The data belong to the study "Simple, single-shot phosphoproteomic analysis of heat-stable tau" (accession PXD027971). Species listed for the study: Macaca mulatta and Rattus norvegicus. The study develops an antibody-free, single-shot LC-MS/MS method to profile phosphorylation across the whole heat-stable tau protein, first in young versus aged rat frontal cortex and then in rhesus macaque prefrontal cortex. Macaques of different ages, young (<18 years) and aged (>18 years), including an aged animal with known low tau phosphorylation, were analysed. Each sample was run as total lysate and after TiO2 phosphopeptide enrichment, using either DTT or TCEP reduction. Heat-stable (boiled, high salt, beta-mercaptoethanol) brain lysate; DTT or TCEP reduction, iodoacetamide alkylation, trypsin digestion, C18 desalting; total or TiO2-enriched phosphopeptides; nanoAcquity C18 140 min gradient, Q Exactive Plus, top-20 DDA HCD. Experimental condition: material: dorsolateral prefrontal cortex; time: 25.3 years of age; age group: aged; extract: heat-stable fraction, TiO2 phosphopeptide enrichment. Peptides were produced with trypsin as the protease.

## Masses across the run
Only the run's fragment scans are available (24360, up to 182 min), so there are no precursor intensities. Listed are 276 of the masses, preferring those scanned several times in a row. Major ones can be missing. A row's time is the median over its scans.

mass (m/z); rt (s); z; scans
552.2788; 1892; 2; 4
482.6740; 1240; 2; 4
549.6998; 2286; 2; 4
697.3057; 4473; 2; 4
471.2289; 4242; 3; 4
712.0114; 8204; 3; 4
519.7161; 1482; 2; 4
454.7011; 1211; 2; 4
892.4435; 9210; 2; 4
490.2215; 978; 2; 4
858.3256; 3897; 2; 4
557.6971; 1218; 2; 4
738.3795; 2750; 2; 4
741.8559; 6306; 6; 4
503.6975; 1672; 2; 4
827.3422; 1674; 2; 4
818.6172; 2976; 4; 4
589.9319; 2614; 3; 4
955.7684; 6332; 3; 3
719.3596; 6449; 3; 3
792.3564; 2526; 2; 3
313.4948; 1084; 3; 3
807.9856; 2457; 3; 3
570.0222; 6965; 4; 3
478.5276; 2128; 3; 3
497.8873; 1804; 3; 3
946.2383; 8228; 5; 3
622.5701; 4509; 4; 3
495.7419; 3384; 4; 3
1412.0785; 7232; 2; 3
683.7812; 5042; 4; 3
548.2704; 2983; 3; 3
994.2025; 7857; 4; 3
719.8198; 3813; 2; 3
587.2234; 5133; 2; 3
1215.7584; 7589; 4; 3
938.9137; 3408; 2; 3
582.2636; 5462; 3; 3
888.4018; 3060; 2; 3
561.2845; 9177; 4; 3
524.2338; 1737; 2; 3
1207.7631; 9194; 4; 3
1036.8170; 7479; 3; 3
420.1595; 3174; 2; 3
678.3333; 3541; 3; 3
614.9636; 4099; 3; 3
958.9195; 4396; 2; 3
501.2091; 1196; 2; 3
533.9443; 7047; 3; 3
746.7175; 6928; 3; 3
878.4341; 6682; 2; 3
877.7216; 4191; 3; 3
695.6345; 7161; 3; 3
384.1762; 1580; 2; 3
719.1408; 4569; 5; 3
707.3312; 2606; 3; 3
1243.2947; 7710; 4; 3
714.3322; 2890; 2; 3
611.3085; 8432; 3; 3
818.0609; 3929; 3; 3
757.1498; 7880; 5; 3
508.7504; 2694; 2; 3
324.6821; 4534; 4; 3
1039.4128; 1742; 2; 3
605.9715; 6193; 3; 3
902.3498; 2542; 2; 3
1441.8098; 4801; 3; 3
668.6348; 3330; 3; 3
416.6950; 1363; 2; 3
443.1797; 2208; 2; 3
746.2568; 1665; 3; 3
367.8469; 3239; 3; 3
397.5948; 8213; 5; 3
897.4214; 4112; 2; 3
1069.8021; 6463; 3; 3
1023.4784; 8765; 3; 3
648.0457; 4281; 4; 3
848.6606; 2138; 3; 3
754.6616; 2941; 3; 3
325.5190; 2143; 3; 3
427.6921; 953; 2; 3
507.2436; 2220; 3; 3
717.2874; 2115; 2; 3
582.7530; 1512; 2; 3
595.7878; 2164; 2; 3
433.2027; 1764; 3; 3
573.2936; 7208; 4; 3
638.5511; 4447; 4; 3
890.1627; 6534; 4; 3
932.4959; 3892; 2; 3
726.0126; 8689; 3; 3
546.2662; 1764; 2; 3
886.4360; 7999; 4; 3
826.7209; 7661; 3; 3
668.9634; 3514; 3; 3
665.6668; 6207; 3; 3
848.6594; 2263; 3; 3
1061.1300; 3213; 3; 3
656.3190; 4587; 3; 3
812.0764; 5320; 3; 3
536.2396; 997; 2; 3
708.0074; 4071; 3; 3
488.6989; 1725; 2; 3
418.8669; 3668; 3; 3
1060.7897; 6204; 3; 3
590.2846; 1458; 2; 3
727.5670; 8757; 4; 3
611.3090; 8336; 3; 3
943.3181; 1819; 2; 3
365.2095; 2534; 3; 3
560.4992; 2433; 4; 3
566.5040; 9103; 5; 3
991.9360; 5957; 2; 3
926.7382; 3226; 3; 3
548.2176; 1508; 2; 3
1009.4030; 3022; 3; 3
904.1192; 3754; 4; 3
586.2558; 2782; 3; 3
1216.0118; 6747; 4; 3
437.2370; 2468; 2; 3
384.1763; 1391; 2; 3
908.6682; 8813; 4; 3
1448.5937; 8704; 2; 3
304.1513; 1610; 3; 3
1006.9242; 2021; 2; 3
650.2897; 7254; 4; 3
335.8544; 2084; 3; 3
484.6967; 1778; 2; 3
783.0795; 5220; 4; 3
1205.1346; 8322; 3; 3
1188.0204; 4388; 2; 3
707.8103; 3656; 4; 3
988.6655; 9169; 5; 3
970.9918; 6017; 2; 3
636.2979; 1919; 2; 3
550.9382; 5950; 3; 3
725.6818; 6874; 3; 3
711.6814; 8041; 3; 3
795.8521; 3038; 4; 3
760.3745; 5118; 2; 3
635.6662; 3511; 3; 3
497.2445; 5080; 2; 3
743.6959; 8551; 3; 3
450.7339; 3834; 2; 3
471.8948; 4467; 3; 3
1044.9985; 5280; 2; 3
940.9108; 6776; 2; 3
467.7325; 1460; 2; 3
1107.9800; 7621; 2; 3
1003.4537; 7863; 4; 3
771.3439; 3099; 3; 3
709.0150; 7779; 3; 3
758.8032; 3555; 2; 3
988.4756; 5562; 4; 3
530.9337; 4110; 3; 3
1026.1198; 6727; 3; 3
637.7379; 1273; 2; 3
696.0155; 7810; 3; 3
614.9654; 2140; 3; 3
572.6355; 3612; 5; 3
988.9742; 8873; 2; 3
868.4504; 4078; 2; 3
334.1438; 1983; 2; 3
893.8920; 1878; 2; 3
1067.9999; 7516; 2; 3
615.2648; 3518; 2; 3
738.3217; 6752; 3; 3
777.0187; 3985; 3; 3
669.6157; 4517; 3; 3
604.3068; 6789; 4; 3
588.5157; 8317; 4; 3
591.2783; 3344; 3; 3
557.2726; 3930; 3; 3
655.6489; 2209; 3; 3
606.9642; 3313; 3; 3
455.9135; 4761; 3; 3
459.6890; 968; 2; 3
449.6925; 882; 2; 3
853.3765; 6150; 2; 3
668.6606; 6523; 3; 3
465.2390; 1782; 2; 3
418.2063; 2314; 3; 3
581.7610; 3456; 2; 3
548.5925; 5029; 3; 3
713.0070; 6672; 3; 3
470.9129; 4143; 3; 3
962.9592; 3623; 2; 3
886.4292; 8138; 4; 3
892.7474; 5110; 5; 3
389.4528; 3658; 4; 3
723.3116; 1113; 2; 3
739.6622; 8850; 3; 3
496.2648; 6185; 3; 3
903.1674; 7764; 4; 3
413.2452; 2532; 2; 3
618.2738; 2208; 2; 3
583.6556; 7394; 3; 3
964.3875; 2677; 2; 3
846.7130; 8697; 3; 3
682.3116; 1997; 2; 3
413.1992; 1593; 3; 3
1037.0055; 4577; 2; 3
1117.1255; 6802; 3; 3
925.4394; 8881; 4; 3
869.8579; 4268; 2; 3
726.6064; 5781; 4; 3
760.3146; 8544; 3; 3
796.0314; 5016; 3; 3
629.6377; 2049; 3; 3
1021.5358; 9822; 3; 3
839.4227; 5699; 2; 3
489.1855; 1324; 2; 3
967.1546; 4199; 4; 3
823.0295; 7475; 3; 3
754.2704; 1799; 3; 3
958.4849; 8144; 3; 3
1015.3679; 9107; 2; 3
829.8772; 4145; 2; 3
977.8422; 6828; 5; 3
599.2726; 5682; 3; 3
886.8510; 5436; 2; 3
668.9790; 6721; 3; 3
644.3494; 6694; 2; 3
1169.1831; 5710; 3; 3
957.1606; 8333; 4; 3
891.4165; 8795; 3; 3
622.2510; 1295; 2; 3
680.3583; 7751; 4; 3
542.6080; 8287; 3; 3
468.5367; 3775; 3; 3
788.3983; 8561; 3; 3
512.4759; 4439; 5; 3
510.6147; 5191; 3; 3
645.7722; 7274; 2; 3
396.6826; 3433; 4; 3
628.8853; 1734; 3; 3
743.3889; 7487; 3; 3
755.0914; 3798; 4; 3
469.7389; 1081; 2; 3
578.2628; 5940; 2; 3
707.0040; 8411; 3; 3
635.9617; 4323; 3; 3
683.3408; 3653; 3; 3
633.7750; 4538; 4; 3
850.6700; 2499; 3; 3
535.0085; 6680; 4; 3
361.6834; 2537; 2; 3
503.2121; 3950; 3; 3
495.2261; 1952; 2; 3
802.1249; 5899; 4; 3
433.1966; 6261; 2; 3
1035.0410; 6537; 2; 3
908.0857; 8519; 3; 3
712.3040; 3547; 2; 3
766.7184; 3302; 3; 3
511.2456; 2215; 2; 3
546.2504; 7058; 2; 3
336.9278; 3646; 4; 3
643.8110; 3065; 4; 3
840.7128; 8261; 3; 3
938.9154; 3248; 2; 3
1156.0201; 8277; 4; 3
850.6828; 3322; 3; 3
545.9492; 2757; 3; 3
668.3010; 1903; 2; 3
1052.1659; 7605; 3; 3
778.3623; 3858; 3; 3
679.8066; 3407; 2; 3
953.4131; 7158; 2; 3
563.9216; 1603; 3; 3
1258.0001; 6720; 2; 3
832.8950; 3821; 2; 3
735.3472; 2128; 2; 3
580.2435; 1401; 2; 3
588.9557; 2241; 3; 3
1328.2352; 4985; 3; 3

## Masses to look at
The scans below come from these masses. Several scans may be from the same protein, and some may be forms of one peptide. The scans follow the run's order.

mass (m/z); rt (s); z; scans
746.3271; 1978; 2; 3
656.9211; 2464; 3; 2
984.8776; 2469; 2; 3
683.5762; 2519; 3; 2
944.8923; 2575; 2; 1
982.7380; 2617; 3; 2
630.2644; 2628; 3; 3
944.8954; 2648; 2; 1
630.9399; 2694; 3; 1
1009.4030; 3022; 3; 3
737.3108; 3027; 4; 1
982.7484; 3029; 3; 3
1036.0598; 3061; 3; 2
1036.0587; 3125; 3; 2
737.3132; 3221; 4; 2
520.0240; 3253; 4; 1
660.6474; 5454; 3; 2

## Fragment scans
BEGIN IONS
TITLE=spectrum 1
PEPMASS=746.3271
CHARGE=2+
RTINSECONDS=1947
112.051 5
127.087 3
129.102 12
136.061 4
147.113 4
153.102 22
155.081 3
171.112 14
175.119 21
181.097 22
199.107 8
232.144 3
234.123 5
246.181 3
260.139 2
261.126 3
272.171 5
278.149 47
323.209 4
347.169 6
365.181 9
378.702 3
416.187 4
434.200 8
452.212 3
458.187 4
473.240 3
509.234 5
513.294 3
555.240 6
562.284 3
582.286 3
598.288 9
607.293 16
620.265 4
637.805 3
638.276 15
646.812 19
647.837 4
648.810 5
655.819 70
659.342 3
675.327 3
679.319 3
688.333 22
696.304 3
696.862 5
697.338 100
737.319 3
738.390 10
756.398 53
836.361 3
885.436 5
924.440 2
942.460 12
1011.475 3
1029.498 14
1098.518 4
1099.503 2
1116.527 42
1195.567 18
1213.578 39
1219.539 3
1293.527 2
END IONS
Rank 1: T(+79.97)PPSSGEPPKSGDR
Posterior probability: 0.98
Source protein: a variant or close relative of Microtubule-associated protein tau (MAPT, P57786)
Identified fragments: y1 = 175.119 | b2-H3PO4 = 181.097 | b3-H3PO4 = 278.149 | internal-PPK = 323.209 | y3 = 347.169 | b4-H3PO4 = 365.181 | y7^2+ = 378.702 | y4-H2O = 416.187 | y4 = 434.200 | b5-H3PO4 = 452.212 | internal-PSSGE = 458.187 | b6-H3PO4 = 509.234 | internal-PPSSGE = 555.240 | y5 = 562.284 | internal-PPKSGD = 582.286 | y12-H2O^2+ = 598.288 | y12^2+ = 607.293 | b7-H3PO4 = 638.276 | y13-H2O^2+ = 646.812 | y13^2+ = 655.819 | y6 = 659.342 | precursor-H3PO4^2+ = 697.338 | precursor-H2O^2+ = 737.319 | y7-H2O = 738.390 | y7 = 756.398 | y8 = 885.436 | y9-H2O = 924.440 | y9 = 942.460 | y10-H2O = 1011.475 | y10 = 1029.498 | y11-H2O = 1098.518 | y11-NH3 = 1099.503 | y11 = 1116.527 | y12-H2O = 1195.567 | y12 = 1213.578 | b13-H3PO4 = 1219.539

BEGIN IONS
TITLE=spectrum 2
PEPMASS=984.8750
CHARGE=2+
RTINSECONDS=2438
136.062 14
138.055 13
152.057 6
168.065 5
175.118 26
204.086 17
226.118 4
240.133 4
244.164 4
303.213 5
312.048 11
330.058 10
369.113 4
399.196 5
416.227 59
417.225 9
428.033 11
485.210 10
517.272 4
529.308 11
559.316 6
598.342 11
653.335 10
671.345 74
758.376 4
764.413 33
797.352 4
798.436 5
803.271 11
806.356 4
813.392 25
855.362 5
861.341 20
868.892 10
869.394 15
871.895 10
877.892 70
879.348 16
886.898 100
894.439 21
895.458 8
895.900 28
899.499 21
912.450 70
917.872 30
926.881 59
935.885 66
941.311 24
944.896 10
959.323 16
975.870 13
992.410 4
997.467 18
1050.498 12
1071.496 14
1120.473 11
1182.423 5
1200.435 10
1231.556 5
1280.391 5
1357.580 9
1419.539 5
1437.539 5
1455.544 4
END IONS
Rank 1: SGDRS(+79.97)GYSS(+79.97)PGSPGTPGSR
Posterior probability: 0.70
Other possibilities: S(+79.97)GDRSGYSS(+79.97)PGSPGTPGSR, 0.10; SGDRSGY(+79.97)SS(+79.97)PGSPGTPGSR, 0.05
The fragments leave the site open.
Source protein: Microtubule-associated protein tau (MAPT, P57786)
Identified fragments (top candidate): y1 = 175.118 | y4-NH3 = 399.196 | y4 = 416.227 | b5-H3PO4 = 485.210 | y5 = 517.272 | y7-H2O = 653.335 | y7 = 671.345 | y8 = 758.376 | b7 = 803.271 | y10-H2O = 894.439 | y10 = 912.450 | precursor-H3PO4^2+ = 935.885 | b9-H3PO4 = 959.323 | precursor-H2O^2+ = 975.870 | b12-H3PO4 = 1200.435 | y13-H3PO4 = 1231.556 | b12-H2O = 1280.391 | b15-H3PO4 = 1455.544

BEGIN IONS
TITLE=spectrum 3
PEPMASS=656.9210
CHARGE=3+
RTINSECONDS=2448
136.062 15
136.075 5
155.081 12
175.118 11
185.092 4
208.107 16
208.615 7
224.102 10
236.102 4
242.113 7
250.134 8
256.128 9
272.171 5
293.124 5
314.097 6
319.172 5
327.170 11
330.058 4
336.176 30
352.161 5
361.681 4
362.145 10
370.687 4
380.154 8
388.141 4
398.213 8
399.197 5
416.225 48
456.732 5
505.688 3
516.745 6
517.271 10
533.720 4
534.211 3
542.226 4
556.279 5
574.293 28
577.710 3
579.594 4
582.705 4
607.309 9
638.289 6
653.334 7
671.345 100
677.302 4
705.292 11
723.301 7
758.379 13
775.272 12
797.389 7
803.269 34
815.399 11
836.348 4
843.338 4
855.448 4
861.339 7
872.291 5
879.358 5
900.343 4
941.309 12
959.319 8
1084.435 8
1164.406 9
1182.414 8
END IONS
Rank 1: SGDRS(+79.97)GYSS(+79.97)PGSPGTPGSR
Posterior probability: 0.30
Other possibilities: S(+79.97)GDRSGYSS(+79.97)PGSPGTPGSR, 0.20; SGDRS(+79.97)GYS(+79.97)SPGSPGTPGSR, 0.20; S(+79.97)GDRSGYS(+79.97)SPGSPGTPGSR, 0.20
The fragments leave the site open.
Source protein: Microtubule-associated protein tau (MAPT, P57786)
Identified fragments (top candidate): immonium Y = 136.075 | internal-PG = 155.081 | y1 = 175.118 | internal-SP = 185.092 | y4^2+ = 208.615 | internal-PGS-H2O = 224.102 | internal-PGS = 242.113 | y5-H2O^2+ = 250.134 | internal-PGT = 256.128 | y3 = 319.172 | y7-H2O^2+ = 327.170 | y7^2+ = 336.176 | y8-H2O^2+ = 370.687 | y4-H2O = 398.213 | y4-NH3 = 399.197 | y4 = 416.225 | y10^2+ = 456.732 | y5 = 517.271 | b6-H3PO4 = 542.226 | y6-H2O = 556.279 | y6 = 574.293 | y7-H2O = 653.334 | y7 = 671.345 | b7-H3PO4 = 705.292 | y8 = 758.379 | a7 = 775.272 | y9-H2O = 797.389 | b7 = 803.269 | y9 = 815.399 | b8-H2O = 872.291 | b9-H3PO4 = 959.319

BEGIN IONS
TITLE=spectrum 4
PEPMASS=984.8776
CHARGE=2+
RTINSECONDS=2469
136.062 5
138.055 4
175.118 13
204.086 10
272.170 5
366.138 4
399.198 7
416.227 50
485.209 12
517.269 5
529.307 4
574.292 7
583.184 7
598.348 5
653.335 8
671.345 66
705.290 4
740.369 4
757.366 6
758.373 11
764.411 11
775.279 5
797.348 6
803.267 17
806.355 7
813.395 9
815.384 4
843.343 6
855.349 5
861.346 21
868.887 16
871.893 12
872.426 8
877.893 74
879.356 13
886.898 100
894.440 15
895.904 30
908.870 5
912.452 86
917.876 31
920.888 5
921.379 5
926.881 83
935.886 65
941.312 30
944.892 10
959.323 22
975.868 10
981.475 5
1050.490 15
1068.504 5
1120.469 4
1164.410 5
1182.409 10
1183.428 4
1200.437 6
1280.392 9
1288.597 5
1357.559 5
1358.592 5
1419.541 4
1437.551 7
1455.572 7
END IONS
Rank 1: SGDRS(+79.97)GYSS(+79.97)PGSPGTPGSR
Posterior probability: 0.90
Source protein: Microtubule-associated protein tau (MAPT, P57786)
Identified fragments: y1 = 175.118 | y4-NH3 = 399.198 | y4 = 416.227 | b5-H3PO4 = 485.209 | y5 = 517.269 | y6 = 574.292 | b5 = 583.184 | y7-H2O = 653.335 | y7 = 671.345 | b7-H3PO4 = 705.290 | y8-H2O = 740.369 | y8 = 758.373 | a7 = 775.279 | b7 = 803.267 | y16-H3PO4^2+ = 806.355 | y10-H2O = 894.440 | y10 = 912.452 | precursor-H3PO4^2+ = 935.886 | b9-H3PO4 = 959.323 | precursor-H2O^2+ = 975.868 | y11-H3PO4 = 981.475 | y12-H3PO4 = 1068.504 | b12-H3PO4 = 1200.437 | b12-H2O = 1280.392 | y14-H3PO4 = 1288.597

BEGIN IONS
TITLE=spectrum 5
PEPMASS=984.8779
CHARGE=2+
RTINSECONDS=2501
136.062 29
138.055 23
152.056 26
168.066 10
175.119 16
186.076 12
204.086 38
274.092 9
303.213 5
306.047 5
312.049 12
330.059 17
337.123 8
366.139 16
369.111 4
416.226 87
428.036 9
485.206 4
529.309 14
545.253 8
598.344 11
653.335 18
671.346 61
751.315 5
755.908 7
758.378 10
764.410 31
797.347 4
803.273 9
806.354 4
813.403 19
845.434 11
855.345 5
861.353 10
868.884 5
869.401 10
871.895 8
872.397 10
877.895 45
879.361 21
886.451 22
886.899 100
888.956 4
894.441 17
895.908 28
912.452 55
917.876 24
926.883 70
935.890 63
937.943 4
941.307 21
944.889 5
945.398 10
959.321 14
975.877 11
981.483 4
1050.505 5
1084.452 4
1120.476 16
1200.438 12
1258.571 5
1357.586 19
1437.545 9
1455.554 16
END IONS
The same precursor as scan 4. The peaks in common include scan 4's b7, y1, y4, y7, y8 and y10.
Rank 1: SGDRS(+79.97)GYSS(+79.97)PGSPGTPGSR
Posterior probability: 0.60
Other possibilities: SGDRSGY(+79.97)SS(+79.97)PGSPGTPGSR, 0.15; SGDRSGYS(+79.97)S(+79.97)PGSPGTPGSR, 0.10; SGDRS(+79.97)GYSSPGS(+79.97)PGTPGSR, 0.05
The fragments leave the site open.
Source protein: Microtubule-associated protein tau (MAPT, P57786)
Identified fragments (top candidate): y1 = 175.119 | y4 = 416.226 | b5-H3PO4 = 485.206 | y7-H2O = 653.335 | y7 = 671.346 | y8 = 758.378 | b7 = 803.273 | y16-H3PO4^2+ = 806.354 | y10-H2O = 894.441 | y10 = 912.452 | precursor-H3PO4^2+ = 935.890 | b9-H3PO4 = 959.321 | precursor-H2O^2+ = 975.877 | b12-H3PO4 = 1200.438 | b15-H3PO4 = 1455.554

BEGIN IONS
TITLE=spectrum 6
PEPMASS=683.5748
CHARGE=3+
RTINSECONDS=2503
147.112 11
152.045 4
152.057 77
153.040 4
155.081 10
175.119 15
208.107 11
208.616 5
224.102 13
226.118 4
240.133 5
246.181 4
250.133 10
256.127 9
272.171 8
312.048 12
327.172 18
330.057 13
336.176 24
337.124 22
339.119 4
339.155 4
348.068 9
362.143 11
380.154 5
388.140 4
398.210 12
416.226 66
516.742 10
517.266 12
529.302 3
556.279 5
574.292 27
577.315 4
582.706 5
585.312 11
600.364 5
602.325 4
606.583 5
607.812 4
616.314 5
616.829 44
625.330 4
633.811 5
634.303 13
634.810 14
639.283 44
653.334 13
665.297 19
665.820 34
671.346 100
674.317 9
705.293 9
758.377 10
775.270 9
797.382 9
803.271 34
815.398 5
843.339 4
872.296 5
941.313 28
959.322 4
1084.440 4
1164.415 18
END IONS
Rank 1: S(+79.97)GDRSGYS(+79.97)S(+79.97)PGSPGTPGSR
Posterior probability: 0.45
Other possibilities: SGDRS(+79.97)GYS(+79.97)S(+79.97)PGSPGTPGSR, 0.45
The fragments leave the site open.
Source protein: Microtubule-associated protein tau (MAPT, P57786)
Identified fragments (top candidate): internal-PG = 155.081 | y1 = 175.119 | y4^2+ = 208.616 | y5-H2O^2+ = 250.133 | internal-PGT = 256.127 | y7-H2O^2+ = 327.172 | y7^2+ = 336.176 | y4-H2O = 398.210 | y4 = 416.226 | y6-H2O = 556.279 | y6 = 574.292 | y7-H2O = 653.334 | y7 = 671.346 | b7-H3PO4 = 705.293 | y8 = 758.377 | a7 = 775.270 | y9-H2O = 797.382 | b7 = 803.271 | y9 = 815.398 | b8-H3PO4 = 872.296

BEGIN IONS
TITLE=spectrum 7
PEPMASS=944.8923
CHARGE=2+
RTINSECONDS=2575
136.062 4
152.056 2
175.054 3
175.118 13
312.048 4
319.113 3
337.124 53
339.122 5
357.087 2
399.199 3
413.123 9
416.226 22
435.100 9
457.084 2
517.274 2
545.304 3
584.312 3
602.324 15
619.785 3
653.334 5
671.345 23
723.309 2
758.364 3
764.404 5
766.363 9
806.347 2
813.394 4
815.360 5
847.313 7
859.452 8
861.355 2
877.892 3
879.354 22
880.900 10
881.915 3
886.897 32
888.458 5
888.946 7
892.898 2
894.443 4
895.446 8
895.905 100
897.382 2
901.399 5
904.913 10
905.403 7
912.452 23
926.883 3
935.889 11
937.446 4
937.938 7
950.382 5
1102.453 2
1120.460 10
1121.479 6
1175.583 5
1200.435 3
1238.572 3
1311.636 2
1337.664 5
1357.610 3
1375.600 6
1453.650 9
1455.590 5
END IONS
Against scan 4, the neutral mass is about 79.97 Da lighter. The peaks in common include scan 4's y1, y4, y5, y7, y8 and y10. Moved by the same mass: that scan's b7 to 723.309.
Rank 1: SGDRSGYSS(+79.97)PGSPGTPGSR
Posterior probability: 0.80
Other possibilities: SGDRSGYS(+79.97)SPGSPGTPGSR, 0.05
The fragments leave the site open.
Source protein: Microtubule-associated protein tau (MAPT, P57786)
Identified fragments (top candidate): y1 = 175.118 | y4-NH3 = 399.199 | y4 = 416.226 | y5 = 517.274 | y7-H2O = 653.334 | y7 = 671.345 | b7 = 723.309 | y8 = 758.364 | y16-H3PO4^2+ = 766.363 | y16-H2O^2+ = 806.347 | y16^2+ = 815.360 | b9-H3PO4 = 879.354 | y10-H2O = 894.443 | precursor-H3PO4^2+ = 895.905 | y10 = 912.452 | precursor-H2O^2+ = 935.889 | b12-H3PO4 = 1120.460 | b12-H2O = 1200.435 | b15-H3PO4 = 1375.600 | y15-H2O = 1455.590

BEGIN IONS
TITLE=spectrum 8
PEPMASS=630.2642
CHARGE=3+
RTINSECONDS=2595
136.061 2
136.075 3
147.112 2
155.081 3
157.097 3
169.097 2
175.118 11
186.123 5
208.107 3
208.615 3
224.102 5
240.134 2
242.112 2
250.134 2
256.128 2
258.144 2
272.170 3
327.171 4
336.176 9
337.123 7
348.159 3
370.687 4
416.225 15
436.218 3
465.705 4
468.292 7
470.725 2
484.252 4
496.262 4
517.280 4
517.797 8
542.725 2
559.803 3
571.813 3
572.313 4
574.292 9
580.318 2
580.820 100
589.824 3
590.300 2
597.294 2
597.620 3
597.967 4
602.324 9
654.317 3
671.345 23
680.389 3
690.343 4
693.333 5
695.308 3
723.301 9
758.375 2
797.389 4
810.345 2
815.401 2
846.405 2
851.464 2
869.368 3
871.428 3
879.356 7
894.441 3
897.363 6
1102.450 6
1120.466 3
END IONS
Against scan 4, the neutral mass is about 79.97 Da lighter. Shared peaks include that scan's y1, y4, y6 and y7. Shifted by that mass: that scan's b7 to 723.301.
Rank 1: SGDRSGYSSPGS(+79.97)PGTPGSR
Posterior probability: 0.60
Other possibilities: SGDRSGYSS(+79.97)PGSPGTPGSR, 0.40
The fragments leave the site open.
Source protein: Microtubule-associated protein tau (MAPT, P57786)
Identified fragments (top candidate): immonium Y = 136.075 | y1 = 175.118 | y4^2+ = 208.615 | internal-SPG-H2O = 224.102 | internal-SPG = 242.112 | y5-H2O^2+ = 250.134 | internal-PGT = 256.128 | y7-H2O^2+ = 327.171 | y7^2+ = 336.176 | y8-H3PO4^2+ = 370.687 | y4 = 416.225 | y6 = 574.292 | y7-NH3 = 654.317 | y7 = 671.345 | a7 = 695.308 | b7 = 723.301 | y9-H3PO4 = 797.389 | b8 = 810.345 | a9 = 869.368 | b9-H2O = 879.356 | y10-H3PO4 = 894.441 | b9 = 897.363 | b12-H3PO4 = 1120.466

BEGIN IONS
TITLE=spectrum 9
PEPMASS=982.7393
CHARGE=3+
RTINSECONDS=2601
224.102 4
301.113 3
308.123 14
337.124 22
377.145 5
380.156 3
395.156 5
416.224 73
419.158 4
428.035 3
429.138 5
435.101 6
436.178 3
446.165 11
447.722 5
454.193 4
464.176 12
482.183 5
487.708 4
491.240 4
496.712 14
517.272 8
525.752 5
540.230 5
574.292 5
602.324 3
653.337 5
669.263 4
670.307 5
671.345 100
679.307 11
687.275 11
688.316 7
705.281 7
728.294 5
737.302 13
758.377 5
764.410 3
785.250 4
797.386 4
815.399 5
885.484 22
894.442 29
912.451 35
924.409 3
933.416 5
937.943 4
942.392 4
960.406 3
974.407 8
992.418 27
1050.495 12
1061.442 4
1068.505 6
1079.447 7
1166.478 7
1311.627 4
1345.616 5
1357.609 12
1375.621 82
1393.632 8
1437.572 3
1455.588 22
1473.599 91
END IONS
Relative to scan 4, this peptide measures about 977.46 Da heavier. Shared peaks include scan 4's y4, y5, y6 and y7.
Rank 1: T(+79.97)PPSSGEPPKSGDRSGYSSPGS(+79.97)PGTPGSR
Posterior probability: 0.60
Other possibilities: T(+79.97)PPSSGEPPKSGDRSGYSS(+79.97)PGSPGTPGSR, 0.10
The fragments leave the site open.
Source protein: a variant or close relative of Microtubule-associated protein tau (MAPT, P57786), if the peptide is right
Identified fragments (top candidate): internal-SGY = 308.123 | internal-SGYS = 395.156 | y4 = 416.224 | y10-H3PO4^2+ = 447.722 | y10-H2O^2+ = 487.708 | y11-H3PO4^2+ = 491.240 | y10^2+ = 496.712 | y5 = 517.272 | y11^2+ = 540.230 | y6 = 574.292 | y7-H2O = 653.337 | y7 = 671.345 | y15-H3PO4^2+ = 688.316 | y15-H2O^2+ = 728.294 | y15^2+ = 737.302 | y9-H3PO4 = 797.386 | y10-H3PO4 = 894.442 | y10-H2O = 974.407 | y10 = 992.418 | y11-H2O = 1061.442 | y12-H3PO4 = 1068.505 | y11 = 1079.447 | y12 = 1166.478 | y15-H3PO4 = 1375.621 | y15-H2O = 1455.588 | y15 = 1473.599

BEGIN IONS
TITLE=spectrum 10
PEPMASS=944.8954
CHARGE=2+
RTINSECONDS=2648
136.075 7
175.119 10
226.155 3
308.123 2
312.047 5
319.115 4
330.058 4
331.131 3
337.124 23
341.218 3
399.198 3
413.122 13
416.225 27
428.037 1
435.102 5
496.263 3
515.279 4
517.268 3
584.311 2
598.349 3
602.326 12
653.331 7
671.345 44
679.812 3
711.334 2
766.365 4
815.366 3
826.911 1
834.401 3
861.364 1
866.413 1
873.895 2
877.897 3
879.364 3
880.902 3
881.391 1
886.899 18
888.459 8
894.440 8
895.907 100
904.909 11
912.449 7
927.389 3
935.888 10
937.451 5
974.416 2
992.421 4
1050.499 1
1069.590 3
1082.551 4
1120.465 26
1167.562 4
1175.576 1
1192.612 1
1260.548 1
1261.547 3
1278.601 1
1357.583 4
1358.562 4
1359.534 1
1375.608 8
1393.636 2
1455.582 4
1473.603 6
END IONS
Rank 1: SGDRSGYSSPGS(+79.97)PGTPGSR
Posterior probability: 0.45
Other possibilities: SGDRSGYSS(+79.97)PGSPGTPGSR, 0.35; SGDRSGYS(+79.97)SPGSPGTPGSR, 0.05
The fragments leave the site open.
Source protein: Microtubule-associated protein tau (MAPT, P57786)
Identified fragments (top candidate): immonium Y = 136.075 | y1 = 175.119 | internal-SGY = 308.123 | y4-NH3 = 399.198 | y4 = 416.225 | y5 = 517.268 | y7-H2O = 653.331 | y7 = 671.345 | y16-H3PO4^2+ = 766.365 | b9-H2O = 879.364 | y10-H3PO4 = 894.440 | precursor-H3PO4^2+ = 895.907 | precursor-H2O^2+ = 935.888 | y10-H2O = 974.416 | y10 = 992.421 | b12-H3PO4 = 1120.465 | y15 = 1473.603

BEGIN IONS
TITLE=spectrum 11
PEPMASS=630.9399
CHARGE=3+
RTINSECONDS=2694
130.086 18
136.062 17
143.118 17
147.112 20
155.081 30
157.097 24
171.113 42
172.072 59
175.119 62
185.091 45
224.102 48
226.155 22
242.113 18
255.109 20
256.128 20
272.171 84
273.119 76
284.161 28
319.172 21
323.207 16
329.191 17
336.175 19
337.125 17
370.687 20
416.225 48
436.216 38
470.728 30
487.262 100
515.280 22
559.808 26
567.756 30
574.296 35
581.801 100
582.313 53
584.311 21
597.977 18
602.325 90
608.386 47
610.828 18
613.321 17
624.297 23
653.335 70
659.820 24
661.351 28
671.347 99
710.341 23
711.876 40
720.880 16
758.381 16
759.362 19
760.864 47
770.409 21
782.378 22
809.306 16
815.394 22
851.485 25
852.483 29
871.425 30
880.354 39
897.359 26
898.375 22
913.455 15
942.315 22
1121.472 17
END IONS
Rank 1: SGDRSGYS(+79.97)SPGSPGTPGSR as its M+2 isotope
Posterior probability: 0.25
Other possibilities: SGDRSGYSS(+79.97)PGSPGTPGSR as its M+2 isotope, 0.25; S(+79.97)GDRSGYSSPGSPGTPGSR as its M+2 isotope, 0.15; SGDRS(+79.97)GYSSPGSPGTPGSR as its M+2 isotope, 0.10
The fragments leave the site open.
Source protein: Microtubule-associated protein tau (MAPT, P57786), if the peptide is right
Identified fragments (top candidate): y1 = 175.119 | y3 = 319.172 | y7^2+ = 336.175 | y8-H2O^2+ = 370.687 | y4 = 416.225 | y6 = 574.296 | y7-H2O = 653.335 | y7 = 671.347 | y8 = 758.381 | y9 = 815.394

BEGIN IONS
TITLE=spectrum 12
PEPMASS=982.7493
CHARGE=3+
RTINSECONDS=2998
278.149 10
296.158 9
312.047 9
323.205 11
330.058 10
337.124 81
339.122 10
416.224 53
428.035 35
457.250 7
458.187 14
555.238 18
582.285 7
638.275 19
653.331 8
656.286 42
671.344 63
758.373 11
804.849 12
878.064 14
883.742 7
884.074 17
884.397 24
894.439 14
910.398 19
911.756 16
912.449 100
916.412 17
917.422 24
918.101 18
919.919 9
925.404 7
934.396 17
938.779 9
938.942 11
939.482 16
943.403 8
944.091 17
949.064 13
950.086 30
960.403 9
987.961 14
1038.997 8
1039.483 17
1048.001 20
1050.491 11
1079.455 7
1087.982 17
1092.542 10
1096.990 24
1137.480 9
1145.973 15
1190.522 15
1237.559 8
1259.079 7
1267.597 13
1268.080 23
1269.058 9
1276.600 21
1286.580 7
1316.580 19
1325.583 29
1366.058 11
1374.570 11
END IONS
Against scan 4, this peptide measures about 977.49 Da heavier. The peaks in common include scan 4's y4, y7, y8 and y10.
Rank 1: TPPSSGEPPKSGDRSGYS(+79.97)S(+79.97)PGSPGTPGSR
Posterior probability: 0.55
Other possibilities: TPPSSGEPPKSGDRS(+79.97)GYSS(+79.97)PGSPGTPGSR, 0.20; TPPSSGEPPKSGDRSGY(+79.97)SS(+79.97)PGSPGTPGSR, 0.10
The fragments leave the site open.
Source protein: a variant or close relative of Microtubule-associated protein tau (MAPT, P57786)
Identified fragments (top candidate): b3-H2O = 278.149 | b3 = 296.158 | internal-PPK = 323.205 | y4 = 416.224 | internal-PSSGE = 458.187 | internal-PPSSGE = 555.238 | internal-PPKSGD = 582.285 | b7-H2O = 638.275 | y7-H2O = 653.331 | b7 = 656.286 | y7 = 671.344 | y8 = 758.373 | y10-H2O = 894.439 | y10 = 912.449 | b18^2+ = 934.396 | y28^3+ = 949.064 | precursor-H3PO4^3+ = 950.086 | y11 = 1079.455 | y22-H3PO4^2+ = 1096.990 | y22^2+ = 1145.973 | b13 = 1237.559 | y27-H3PO4^2+ = 1325.583 | y27-NH3^2+ = 1366.058 | y27^2+ = 1374.570

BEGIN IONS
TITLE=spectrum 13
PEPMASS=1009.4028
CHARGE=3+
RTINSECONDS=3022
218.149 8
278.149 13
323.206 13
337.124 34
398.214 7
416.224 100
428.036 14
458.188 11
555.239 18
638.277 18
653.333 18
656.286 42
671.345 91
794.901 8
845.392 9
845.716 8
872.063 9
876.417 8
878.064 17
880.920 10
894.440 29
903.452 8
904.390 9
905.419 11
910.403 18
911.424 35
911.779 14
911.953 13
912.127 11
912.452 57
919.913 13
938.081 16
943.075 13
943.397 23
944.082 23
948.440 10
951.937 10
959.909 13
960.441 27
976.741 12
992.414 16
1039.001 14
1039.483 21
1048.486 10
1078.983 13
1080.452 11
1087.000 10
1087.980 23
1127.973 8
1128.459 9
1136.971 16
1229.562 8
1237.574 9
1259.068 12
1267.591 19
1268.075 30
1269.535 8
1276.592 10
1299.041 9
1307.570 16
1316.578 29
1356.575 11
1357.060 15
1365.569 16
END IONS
Rank 1: TPPSSGEPPKSGDRS(+79.97)GYS(+79.97)S(+79.97)PGSPGTPGSR
Posterior probability: 0.15
Other possibilities: TPPSSGEPPKSGDRSGY(+79.97)S(+79.97)S(+79.97)PGSPGTPGSR, 0.10; TPPSSGEPPKSGDRSGY(+79.97)S(+79.97)SPGS(+79.97)PGTPGSR, 0.10; TPPSSGEPPKSGDRS(+79.97)GYS(+79.97)SPGS(+79.97)PGTPGSR, 0.10
The fragments leave the site open.
Source protein: a variant or close relative of Microtubule-associated protein tau (MAPT, P57786), if the peptide is right
Identified fragments (top candidate): b3-H2O = 278.149 | internal-PPK = 323.206 | y4-H2O = 398.214 | y4 = 416.224 | internal-PSSGE = 458.188 | internal-PPSSGE = 555.239 | b7-H2O = 638.277 | y7-H2O = 653.333 | b7 = 656.286 | y7 = 671.345 | y10-H2O = 894.440 | y10 = 912.452 | precursor-H3PO4^3+ = 976.741 | b11-NH3 = 1048.486 | y22-H3PO4^2+ = 1136.971 | b13 = 1237.574 | y27-H3PO4^2+ = 1365.569

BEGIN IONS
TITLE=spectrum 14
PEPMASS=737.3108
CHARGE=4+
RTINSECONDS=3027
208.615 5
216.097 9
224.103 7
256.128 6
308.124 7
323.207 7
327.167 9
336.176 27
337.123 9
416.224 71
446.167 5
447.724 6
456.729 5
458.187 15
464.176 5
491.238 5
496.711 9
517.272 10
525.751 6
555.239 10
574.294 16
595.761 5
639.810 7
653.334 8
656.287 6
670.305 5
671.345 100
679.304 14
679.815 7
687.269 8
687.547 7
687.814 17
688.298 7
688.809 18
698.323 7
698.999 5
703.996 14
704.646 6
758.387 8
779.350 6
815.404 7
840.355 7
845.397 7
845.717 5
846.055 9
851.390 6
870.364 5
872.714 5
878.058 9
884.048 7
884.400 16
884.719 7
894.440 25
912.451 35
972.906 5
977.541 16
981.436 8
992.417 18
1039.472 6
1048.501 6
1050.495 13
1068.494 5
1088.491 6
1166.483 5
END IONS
Rank 1: TPPSSGEPPKS(+79.97)GDRSGYSS(+79.97)PGSPGTPGSR
Posterior probability: 0.30
Other possibilities: TPPSSGEPPKSGDRS(+79.97)GYSS(+79.97)PGSPGTPGSR, 0.25; T(+79.97)PPSSGEPPKSGDRSGYSS(+79.97)PGSPGTPGSR, 0.10
The fragments leave the site open.
Source protein: a variant or close relative of Microtubule-associated protein tau (MAPT, P57786), if the peptide is right
Identified fragments (top candidate): y4^2+ = 208.615 | internal-PGT = 256.128 | internal-SGY = 308.124 | internal-PPK = 323.207 | y7-H2O^2+ = 327.167 | y7^2+ = 336.176 | y4 = 416.224 | y10-H2O^2+ = 447.724 | y10^2+ = 456.729 | internal-PSSGE = 458.187 | y11-H3PO4^2+ = 491.238 | y5 = 517.272 | internal-PPSSGE = 555.239 | y6 = 574.294 | y7-H2O = 653.334 | b7 = 656.287 | y7 = 671.345 | y9 = 815.404 | y10-H2O = 894.440 | y10 = 912.451 | y12 = 1166.483

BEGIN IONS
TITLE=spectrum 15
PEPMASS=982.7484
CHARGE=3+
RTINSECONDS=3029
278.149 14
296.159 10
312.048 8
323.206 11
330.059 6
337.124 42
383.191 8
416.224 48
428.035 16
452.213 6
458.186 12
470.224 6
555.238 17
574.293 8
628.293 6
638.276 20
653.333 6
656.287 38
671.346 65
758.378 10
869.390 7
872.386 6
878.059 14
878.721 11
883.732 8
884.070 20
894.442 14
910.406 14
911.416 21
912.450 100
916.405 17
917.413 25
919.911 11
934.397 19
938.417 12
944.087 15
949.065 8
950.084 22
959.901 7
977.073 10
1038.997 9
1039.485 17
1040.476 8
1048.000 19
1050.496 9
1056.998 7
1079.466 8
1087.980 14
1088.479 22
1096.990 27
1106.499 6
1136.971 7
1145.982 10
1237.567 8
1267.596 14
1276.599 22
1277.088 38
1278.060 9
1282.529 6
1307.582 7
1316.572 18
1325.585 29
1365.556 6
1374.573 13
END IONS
Compared with scan 4, the neutral mass is about 977.48 Da heavier. Shared peaks include that scan's y4, y6, y7, y8 and y10.
Rank 1: TPPSSGEPPKSGDRSGYS(+79.97)S(+79.97)PGSPGTPGSR
Posterior probability: 0.55
Other possibilities: TPPSSGEPPKSGDRS(+79.97)GYSS(+79.97)PGSPGTPGSR, 0.15; TPPSSGEPPKSGDRSGY(+79.97)SS(+79.97)PGSPGTPGSR, 0.15
The fragments leave the site open.
Source protein: a variant or close relative of Microtubule-associated protein tau (MAPT, P57786)
Identified fragments (top candidate): b3-H2O = 278.149 | b3 = 296.159 | internal-PPK = 323.206 | b4 = 383.191 | y4 = 416.224 | b5-H2O = 452.213 | internal-PSSGE = 458.186 | b5 = 470.224 | internal-PPSSGE = 555.238 | y6 = 574.293 | a7 = 628.293 | b7-H2O = 638.276 | y7-H2O = 653.333 | b7 = 656.287 | y7 = 671.346 | y8 = 758.378 | y10-H2O = 894.442 | y10 = 912.450 | b18^2+ = 934.397 | y28^3+ = 949.065 | precursor-H3PO4^3+ = 950.084 | precursor-NH3^3+ = 977.073 | y22-H3PO4^2+ = 1096.990 | y22-H2O^2+ = 1136.971 | y22^2+ = 1145.982 | b13 = 1237.567 | y25^2+ = 1282.529 | y27-H3PO4^2+ = 1325.585 | y27-H2O^2+ = 1365.556 | y27^2+ = 1374.573

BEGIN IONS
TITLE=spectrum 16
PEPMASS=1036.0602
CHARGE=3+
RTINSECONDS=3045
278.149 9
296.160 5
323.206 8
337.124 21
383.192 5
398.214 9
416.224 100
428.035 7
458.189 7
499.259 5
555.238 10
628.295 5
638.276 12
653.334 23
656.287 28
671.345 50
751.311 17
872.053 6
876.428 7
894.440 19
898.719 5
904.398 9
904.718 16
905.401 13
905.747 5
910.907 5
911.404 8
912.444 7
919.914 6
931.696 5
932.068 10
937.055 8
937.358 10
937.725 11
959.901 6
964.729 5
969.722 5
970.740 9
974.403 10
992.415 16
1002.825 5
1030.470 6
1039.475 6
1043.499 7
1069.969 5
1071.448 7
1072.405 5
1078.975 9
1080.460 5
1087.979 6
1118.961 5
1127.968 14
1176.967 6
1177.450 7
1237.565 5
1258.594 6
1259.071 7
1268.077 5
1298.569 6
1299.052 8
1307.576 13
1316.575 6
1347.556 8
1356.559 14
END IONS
Rank 1: TPPSSGEPPKSGDRS(+79.97)GYS(+79.97)S(+79.97)PGSPGT(+79.97)PGSR
Posterior probability: 0.60
Other possibilities: TPPSSGEPPKSGDRS(+79.97)GYS(+79.97)S(+79.97)PGS(+79.97)PGTPGSR, 0.10; TPPSSGEPPKSGDRSGY(+79.97)S(+79.97)S(+79.97)PGS(+79.97)PGTPGSR, 0.05
The fragments leave the site open.
Source protein: a variant or close relative of Microtubule-associated protein tau (MAPT, P57786), if the peptide is right
Identified fragments (top candidate): b3-H2O = 278.149 | b3 = 296.160 | internal-PPK = 323.206 | b4 = 383.192 | y4-H2O = 398.214 | y4 = 416.224 | internal-PSSGE = 458.189 | y5-H3PO4 = 499.259 | internal-PPSSGE = 555.238 | a7 = 628.295 | b7-H2O = 638.276 | y7-H3PO4 = 653.334 | b7 = 656.287 | y7 = 751.311 | y10-H3PO4 = 894.440 | y10-H2O = 974.403 | y10 = 992.415 | b13 = 1237.565

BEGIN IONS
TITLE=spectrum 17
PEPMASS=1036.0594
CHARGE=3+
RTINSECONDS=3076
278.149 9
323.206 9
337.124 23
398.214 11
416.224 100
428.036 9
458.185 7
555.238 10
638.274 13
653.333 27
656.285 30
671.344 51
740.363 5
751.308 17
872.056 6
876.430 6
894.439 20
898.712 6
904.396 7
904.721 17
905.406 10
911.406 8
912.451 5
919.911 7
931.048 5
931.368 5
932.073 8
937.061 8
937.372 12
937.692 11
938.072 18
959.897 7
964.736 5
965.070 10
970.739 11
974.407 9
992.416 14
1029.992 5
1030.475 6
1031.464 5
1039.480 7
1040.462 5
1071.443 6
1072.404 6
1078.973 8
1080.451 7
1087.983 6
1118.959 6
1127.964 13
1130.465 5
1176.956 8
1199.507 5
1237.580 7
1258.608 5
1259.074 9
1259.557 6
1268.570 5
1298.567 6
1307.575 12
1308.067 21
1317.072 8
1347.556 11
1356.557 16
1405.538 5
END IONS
Rank 1: TPPSSGEPPKSGDRS(+79.97)GYS(+79.97)S(+79.97)PGS(+79.97)PGTPGSR
Posterior probability: 0.35
Other possibilities: TPPSSGEPPKSGDRSGY(+79.97)S(+79.97)S(+79.97)PGS(+79.97)PGTPGSR, 0.25; TPPSSGEPPKSGDRS(+79.97)GY(+79.97)SS(+79.97)PGS(+79.97)PGTPGSR, 0.20
The fragments leave the site open.
Source protein: a variant or close relative of Microtubule-associated protein tau (MAPT, P57786), if the peptide is right
Identified fragments (top candidate): b3-H2O = 278.149 | internal-PPK = 323.206 | y4-H2O = 398.214 | y4 = 416.224 | internal-PSSGE = 458.185 | internal-PPSSGE = 555.238 | b7-H2O = 638.274 | y7-H2O = 653.333 | b7 = 656.285 | y7 = 671.344 | y8-H3PO4 = 740.363 | y10-H3PO4 = 894.439 | y10-H2O = 974.407 | y10 = 992.416 | y22-H3PO4^2+ = 1176.956 | y27-H3PO4^2+ = 1405.538

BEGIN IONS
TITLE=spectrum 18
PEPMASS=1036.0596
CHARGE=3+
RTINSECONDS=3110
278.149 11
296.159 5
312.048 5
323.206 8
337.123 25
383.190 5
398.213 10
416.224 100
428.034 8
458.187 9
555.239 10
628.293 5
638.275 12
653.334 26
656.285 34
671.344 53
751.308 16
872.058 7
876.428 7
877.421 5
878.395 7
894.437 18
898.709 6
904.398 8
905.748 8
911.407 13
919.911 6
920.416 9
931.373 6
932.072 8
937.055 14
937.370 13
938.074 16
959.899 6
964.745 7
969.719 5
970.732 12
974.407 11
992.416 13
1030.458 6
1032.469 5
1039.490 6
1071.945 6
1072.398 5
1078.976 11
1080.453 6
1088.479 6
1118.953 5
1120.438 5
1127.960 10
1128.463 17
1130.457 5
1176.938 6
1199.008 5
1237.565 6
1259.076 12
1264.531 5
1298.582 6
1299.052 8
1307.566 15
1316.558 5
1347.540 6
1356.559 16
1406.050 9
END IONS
Rank 1: TPPSSGEPPKSGDRS(+79.97)GYS(+79.97)S(+79.97)PGSPGT(+79.97)PGSR
Posterior probability: 0.25
Other possibilities: TPPSSGEPPKSGDRS(+79.97)GYS(+79.97)S(+79.97)PGS(+79.97)PGTPGSR, 0.20; TPPSSGEPPKSGDRSGY(+79.97)S(+79.97)S(+79.97)PGS(+79.97)PGTPGSR, 0.15; TPPSSGEPPKSGDRS(+79.97)GY(+79.97)SS(+79.97)PGS(+79.97)PGTPGSR, 0.10
The fragments leave the site open.
Source protein: a variant or close relative of Microtubule-associated protein tau (MAPT, P57786), if the peptide is right
Identified fragments (top candidate): b3-H2O = 278.149 | b3 = 296.159 | internal-PPK = 323.206 | b4 = 383.190 | y4-H2O = 398.213 | y4 = 416.224 | internal-PSSGE = 458.187 | internal-PPSSGE = 555.239 | a7 = 628.293 | b7-H2O = 638.275 | y7-H3PO4 = 653.334 | b7 = 656.285 | y7 = 751.308 | y10-H3PO4 = 894.437 | y10-H2O = 974.407 | y10 = 992.416 | b13 = 1237.565

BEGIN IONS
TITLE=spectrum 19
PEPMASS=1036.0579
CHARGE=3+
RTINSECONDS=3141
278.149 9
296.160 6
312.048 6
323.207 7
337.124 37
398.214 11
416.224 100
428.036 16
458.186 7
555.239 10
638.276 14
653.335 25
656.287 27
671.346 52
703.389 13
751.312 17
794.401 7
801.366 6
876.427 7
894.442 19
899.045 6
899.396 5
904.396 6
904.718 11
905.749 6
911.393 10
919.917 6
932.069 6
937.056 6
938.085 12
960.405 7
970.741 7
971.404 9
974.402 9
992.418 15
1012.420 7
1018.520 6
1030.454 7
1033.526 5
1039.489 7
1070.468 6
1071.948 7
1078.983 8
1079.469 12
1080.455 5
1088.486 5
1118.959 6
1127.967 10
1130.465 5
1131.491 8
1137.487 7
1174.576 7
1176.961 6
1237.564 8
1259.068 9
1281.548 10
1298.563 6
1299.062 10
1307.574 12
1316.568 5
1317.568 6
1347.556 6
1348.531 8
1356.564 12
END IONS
Rank 1: TPPSSGEPPKSGDRS(+79.97)GYS(+79.97)S(+79.97)PGS(+79.97)PGTPGSR
Posterior probability: 0.25
Other possibilities: TPPSSGEPPKSGDRSGY(+79.97)S(+79.97)S(+79.97)PGS(+79.97)PGTPGSR, 0.20; TPPSSGEPPKSGDRS(+79.97)GY(+79.97)SS(+79.97)PGS(+79.97)PGTPGSR, 0.10
The fragments leave the site open.
Source protein: a variant or close relative of Microtubule-associated protein tau (MAPT, P57786), if the peptide is right
Identified fragments (top candidate): b3-H2O = 278.149 | b3 = 296.160 | internal-PPK = 323.207 | y4-H2O = 398.214 | y4 = 416.224 | internal-PSSGE = 458.186 | internal-PPSSGE = 555.239 | b7-H2O = 638.276 | y7-H2O = 653.335 | b7 = 656.287 | y7 = 671.346 | y10-H3PO4 = 894.442 | y10-H2O = 974.402 | y10 = 992.418 | y22-H3PO4^2+ = 1176.961 | b13 = 1237.564

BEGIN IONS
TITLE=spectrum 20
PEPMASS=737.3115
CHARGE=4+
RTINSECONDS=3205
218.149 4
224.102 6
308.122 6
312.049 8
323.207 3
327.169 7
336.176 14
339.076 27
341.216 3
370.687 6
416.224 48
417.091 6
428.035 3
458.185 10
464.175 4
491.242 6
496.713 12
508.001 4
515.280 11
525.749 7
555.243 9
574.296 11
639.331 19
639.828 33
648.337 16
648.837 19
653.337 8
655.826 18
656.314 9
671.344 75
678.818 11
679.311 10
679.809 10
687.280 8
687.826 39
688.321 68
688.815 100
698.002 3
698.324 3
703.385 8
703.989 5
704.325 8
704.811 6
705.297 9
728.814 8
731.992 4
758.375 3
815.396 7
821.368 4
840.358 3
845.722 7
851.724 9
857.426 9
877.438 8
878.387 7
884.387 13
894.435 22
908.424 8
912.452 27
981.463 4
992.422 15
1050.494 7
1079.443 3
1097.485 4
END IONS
Rank 1: T(+79.97)PPSSGEPPKSGDRSGYSS(+79.97)PGSPGTPGSR
Posterior probability: 0.50
Other possibilities: TPPS(+79.97)SGEPPKSGDRSGYSS(+79.97)PGSPGTPGSR, 0.05; T(+79.97)PPSSGEPPKSGDRSGYSSPGS(+79.97)PGTPGSR, 0.05; TPPSSGEPPKSGDRSGYS(+79.97)S(+79.97)PGSPGTPGSR, 0.05
The fragments leave the site open.
Source protein: a variant or close relative of Microtubule-associated protein tau (MAPT, P57786), if the peptide is right
Identified fragments (top candidate): internal-SGY = 308.122 | internal-PPK = 323.207 | y7-H2O^2+ = 327.169 | y7^2+ = 336.176 | y8-H2O^2+ = 370.687 | y4 = 416.224 | internal-PSSGE = 458.185 | y11-H3PO4^2+ = 491.242 | y6 = 574.296 | y7-H2O = 653.337 | y7 = 671.344 | b14-NH3^2+ = 728.814 | y8 = 758.375 | y9 = 815.396 | y10-H2O = 894.435 | y10 = 912.452 | y11-H3PO4 = 981.463 | y11 = 1079.443 | y22-NH3^2+ = 1097.485

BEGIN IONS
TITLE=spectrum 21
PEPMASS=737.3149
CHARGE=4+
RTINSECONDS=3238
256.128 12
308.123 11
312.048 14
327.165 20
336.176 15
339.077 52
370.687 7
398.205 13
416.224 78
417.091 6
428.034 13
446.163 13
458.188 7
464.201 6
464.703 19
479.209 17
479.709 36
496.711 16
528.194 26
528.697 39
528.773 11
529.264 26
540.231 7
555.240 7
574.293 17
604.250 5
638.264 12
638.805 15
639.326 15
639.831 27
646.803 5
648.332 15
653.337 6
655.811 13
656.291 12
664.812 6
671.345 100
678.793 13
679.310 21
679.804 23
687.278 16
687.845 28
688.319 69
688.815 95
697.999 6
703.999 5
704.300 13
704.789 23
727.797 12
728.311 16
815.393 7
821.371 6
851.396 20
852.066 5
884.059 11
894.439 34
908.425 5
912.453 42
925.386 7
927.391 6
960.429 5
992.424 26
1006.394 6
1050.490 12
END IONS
Rank 1: TPPSSGEPPKSGDRSGYSS(+79.97)PGS(+79.97)PGTPGSR
Posterior probability: 0.10
Other possibilities: TPPSSGEPPKSGDRSGYS(+79.97)S(+79.97)PGSPGTPGSR, 0.10; TPPSSGEPPKSGDRSGYS(+79.97)SPGS(+79.97)PGTPGSR, 0.05; TPPSSGEPPKS(+79.97)GDRSGYSS(+79.97)PGSPGTPGSR, 0.05
The fragments leave the site open.
Source protein: a variant or close relative of Microtubule-associated protein tau (MAPT, P57786), if the peptide is right
Identified fragments (top candidate): internal-PGT = 256.128 | internal-SGY = 308.123 | y7^2+ = 336.176 | y8-H3PO4^2+ = 370.687 | y4 = 416.224 | internal-PSSGE = 458.188 | y10^2+ = 496.711 | internal-PPSSGE = 555.240 | y6 = 574.293 | y7-H2O = 653.337 | b7 = 656.291 | y7 = 671.345 | y10-H3PO4 = 894.439 | y10 = 992.424

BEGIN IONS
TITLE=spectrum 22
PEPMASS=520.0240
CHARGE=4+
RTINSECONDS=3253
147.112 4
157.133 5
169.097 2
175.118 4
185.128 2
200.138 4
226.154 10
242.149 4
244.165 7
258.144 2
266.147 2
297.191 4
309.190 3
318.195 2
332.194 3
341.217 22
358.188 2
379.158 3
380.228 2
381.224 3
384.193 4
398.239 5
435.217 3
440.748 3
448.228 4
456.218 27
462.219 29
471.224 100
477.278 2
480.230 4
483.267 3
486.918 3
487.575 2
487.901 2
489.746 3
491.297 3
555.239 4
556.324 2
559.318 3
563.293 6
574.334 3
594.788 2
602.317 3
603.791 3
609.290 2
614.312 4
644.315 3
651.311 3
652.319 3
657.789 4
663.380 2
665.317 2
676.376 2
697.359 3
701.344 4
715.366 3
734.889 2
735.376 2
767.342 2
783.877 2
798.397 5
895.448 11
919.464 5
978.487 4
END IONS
Rank 1: IPAKTPPAPKT(+79.97)PPSSGEPPK
Posterior probability: 0.95
Source protein: a variant or close relative of Microtubule-associated protein tau (MAPT, P57786)
Identified fragments: y1 = 147.112 | y2-H2O = 226.154 | y2 = 244.165 | internal-PPA = 266.147 | internal-PAK = 297.191 | y3 = 341.217 | internal-PAKT = 398.239 | y9^2+ = 448.228 | y10-H3PO4^2+ = 489.746 | internal-PPAPK = 491.297 | internal-PPSSGE = 555.239 | y12-H3PO4^2+ = 602.317 | y6 = 614.312 | y12^2+ = 651.311 | y7 = 701.344 | y15-H3PO4^2+ = 734.889 | y15^2+ = 783.877 | y8 = 798.397 | y9 = 895.448 | y10-H3PO4 = 978.487

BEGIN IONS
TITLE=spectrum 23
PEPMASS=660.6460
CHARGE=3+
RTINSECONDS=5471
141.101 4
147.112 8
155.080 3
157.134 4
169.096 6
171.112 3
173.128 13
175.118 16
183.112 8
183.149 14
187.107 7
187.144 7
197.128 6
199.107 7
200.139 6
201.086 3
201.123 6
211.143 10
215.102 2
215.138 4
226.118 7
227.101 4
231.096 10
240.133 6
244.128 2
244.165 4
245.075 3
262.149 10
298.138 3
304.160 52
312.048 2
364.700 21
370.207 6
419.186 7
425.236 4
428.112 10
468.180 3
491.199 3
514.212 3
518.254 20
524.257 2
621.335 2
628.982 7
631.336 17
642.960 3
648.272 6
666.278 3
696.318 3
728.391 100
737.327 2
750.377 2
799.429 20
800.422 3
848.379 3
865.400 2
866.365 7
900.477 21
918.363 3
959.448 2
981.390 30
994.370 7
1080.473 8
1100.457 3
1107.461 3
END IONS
Rank 1: AKST(+79.97)PTAEDVTAPLVDER
Posterior probability: 0.60
Other possibilities: AKS(+79.97)TPTAEDVTAPLVDER, 0.40
The fragments leave the site open.
Source protein: Microtubule-associated protein tau (MAPT, P57786)
Identified fragments (top candidate): internal-AP-CO = 141.101 | internal-AP = 169.096 | internal-PT-CO = 171.112 | internal-VT-CO = 173.128 | y1 = 175.118 | b2-NH3 = 183.112 | internal-PL-CO = 183.149 | internal-DV-CO = 187.107 | internal-PT = 199.107 | b2 = 200.139 | internal-AE = 201.086 | internal-VT = 201.123 | internal-PL = 211.143 | internal-DV = 215.102 | internal-ED = 245.075 | y2 = 304.160 | y6^2+ = 364.700 | b4-H3PO4 = 370.207 | y3 = 419.186 | internal-PLVD = 425.236 | b4 = 468.180 | b9^2+ = 491.199 | internal-PTAED = 514.212 | y4 = 518.254 | y5 = 631.336 | b6-H2O = 648.272 | b6 = 666.278 | y6 = 728.391 | b7 = 737.327 | y7 = 799.429 | b8 = 866.365 | y8 = 900.477 | b9 = 981.390

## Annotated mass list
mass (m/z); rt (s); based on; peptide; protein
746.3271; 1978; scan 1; T(+79.97)PPSSGEPPKSGDR; a variant or close relative of MAPT
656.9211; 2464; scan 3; SGDRS(+79.97)GYSS(+79.97)PGSPGTPGSR (site uncertain); MAPT
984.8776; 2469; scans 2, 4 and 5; SGDRS(+79.97)GYSS(+79.97)PGSPGTPGSR; MAPT
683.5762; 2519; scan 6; S(+79.97)GDRSGYS(+79.97)S(+79.97)PGSPGTPGSR (site uncertain); MAPT
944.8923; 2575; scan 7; SGDRSGYSS(+79.97)PGSPGTPGSR (site uncertain); MAPT
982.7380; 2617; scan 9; T(+79.97)PPSSGEPPKSGDRSGYSSPGS(+79.97)PGTPGSR (uncertain); a variant or close relative of MAPT, if the peptide is right
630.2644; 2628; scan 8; SGDRSGYSSPGS(+79.97)PGTPGSR (site uncertain); MAPT
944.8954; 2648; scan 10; SGDRSGYSSPGS(+79.97)PGTPGSR (site uncertain); MAPT
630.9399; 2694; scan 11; SGDRSGYS(+79.97)SPGSPGTPGSR as its M+2 isotope (only a guess); MAPT, if the peptide is right
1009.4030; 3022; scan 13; TPPSSGEPPKSGDRS(+79.97)GYS(+79.97)S(+79.97)PGSPGTPGSR (only a guess); a variant or close relative of MAPT, if the peptide is right
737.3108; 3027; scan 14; TPPSSGEPPKS(+79.97)GDRSGYSS(+79.97)PGSPGTPGSR (only a guess); a variant or close relative of MAPT, if the peptide is right
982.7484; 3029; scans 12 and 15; TPPSSGEPPKSGDRSGYS(+79.97)S(+79.97)PGSPGTPGSR (site uncertain); a variant or close relative of MAPT
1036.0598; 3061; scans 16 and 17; TPPSSGEPPKSGDRS(+79.97)GYS(+79.97)S(+79.97)PGSPGT(+79.97)PGSR (uncertain); a variant or close relative of MAPT, if the peptide is right
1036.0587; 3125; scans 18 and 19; TPPSSGEPPKSGDRS(+79.97)GYS(+79.97)S(+79.97)PGSPGT(+79.97)PGSR (only a guess); a variant or close relative of MAPT, if the peptide is right
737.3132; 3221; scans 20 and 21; T(+79.97)PPSSGEPPKSGDRSGYSS(+79.97)PGSPGTPGSR (only a guess); a variant or close relative of MAPT, if the peptide is right
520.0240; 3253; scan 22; IPAKTPPAPKT(+79.97)PPSSGEPPK; a variant or close relative of MAPT
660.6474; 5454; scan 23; AKST(+79.97)PTAEDVTAPLVDER (site uncertain); MAPT

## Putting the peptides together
- Scans 1, 2, 3, 4, 5, 6, 7, 8, 10, 12, 15, 22 and 23: 5 peptides of Microtubule-associated protein tau (MAPT, P57786) or of its close relatives. Scans 9, 11, 13, 14, 16, 17, 18, 19, 20 and 21 may belong here too.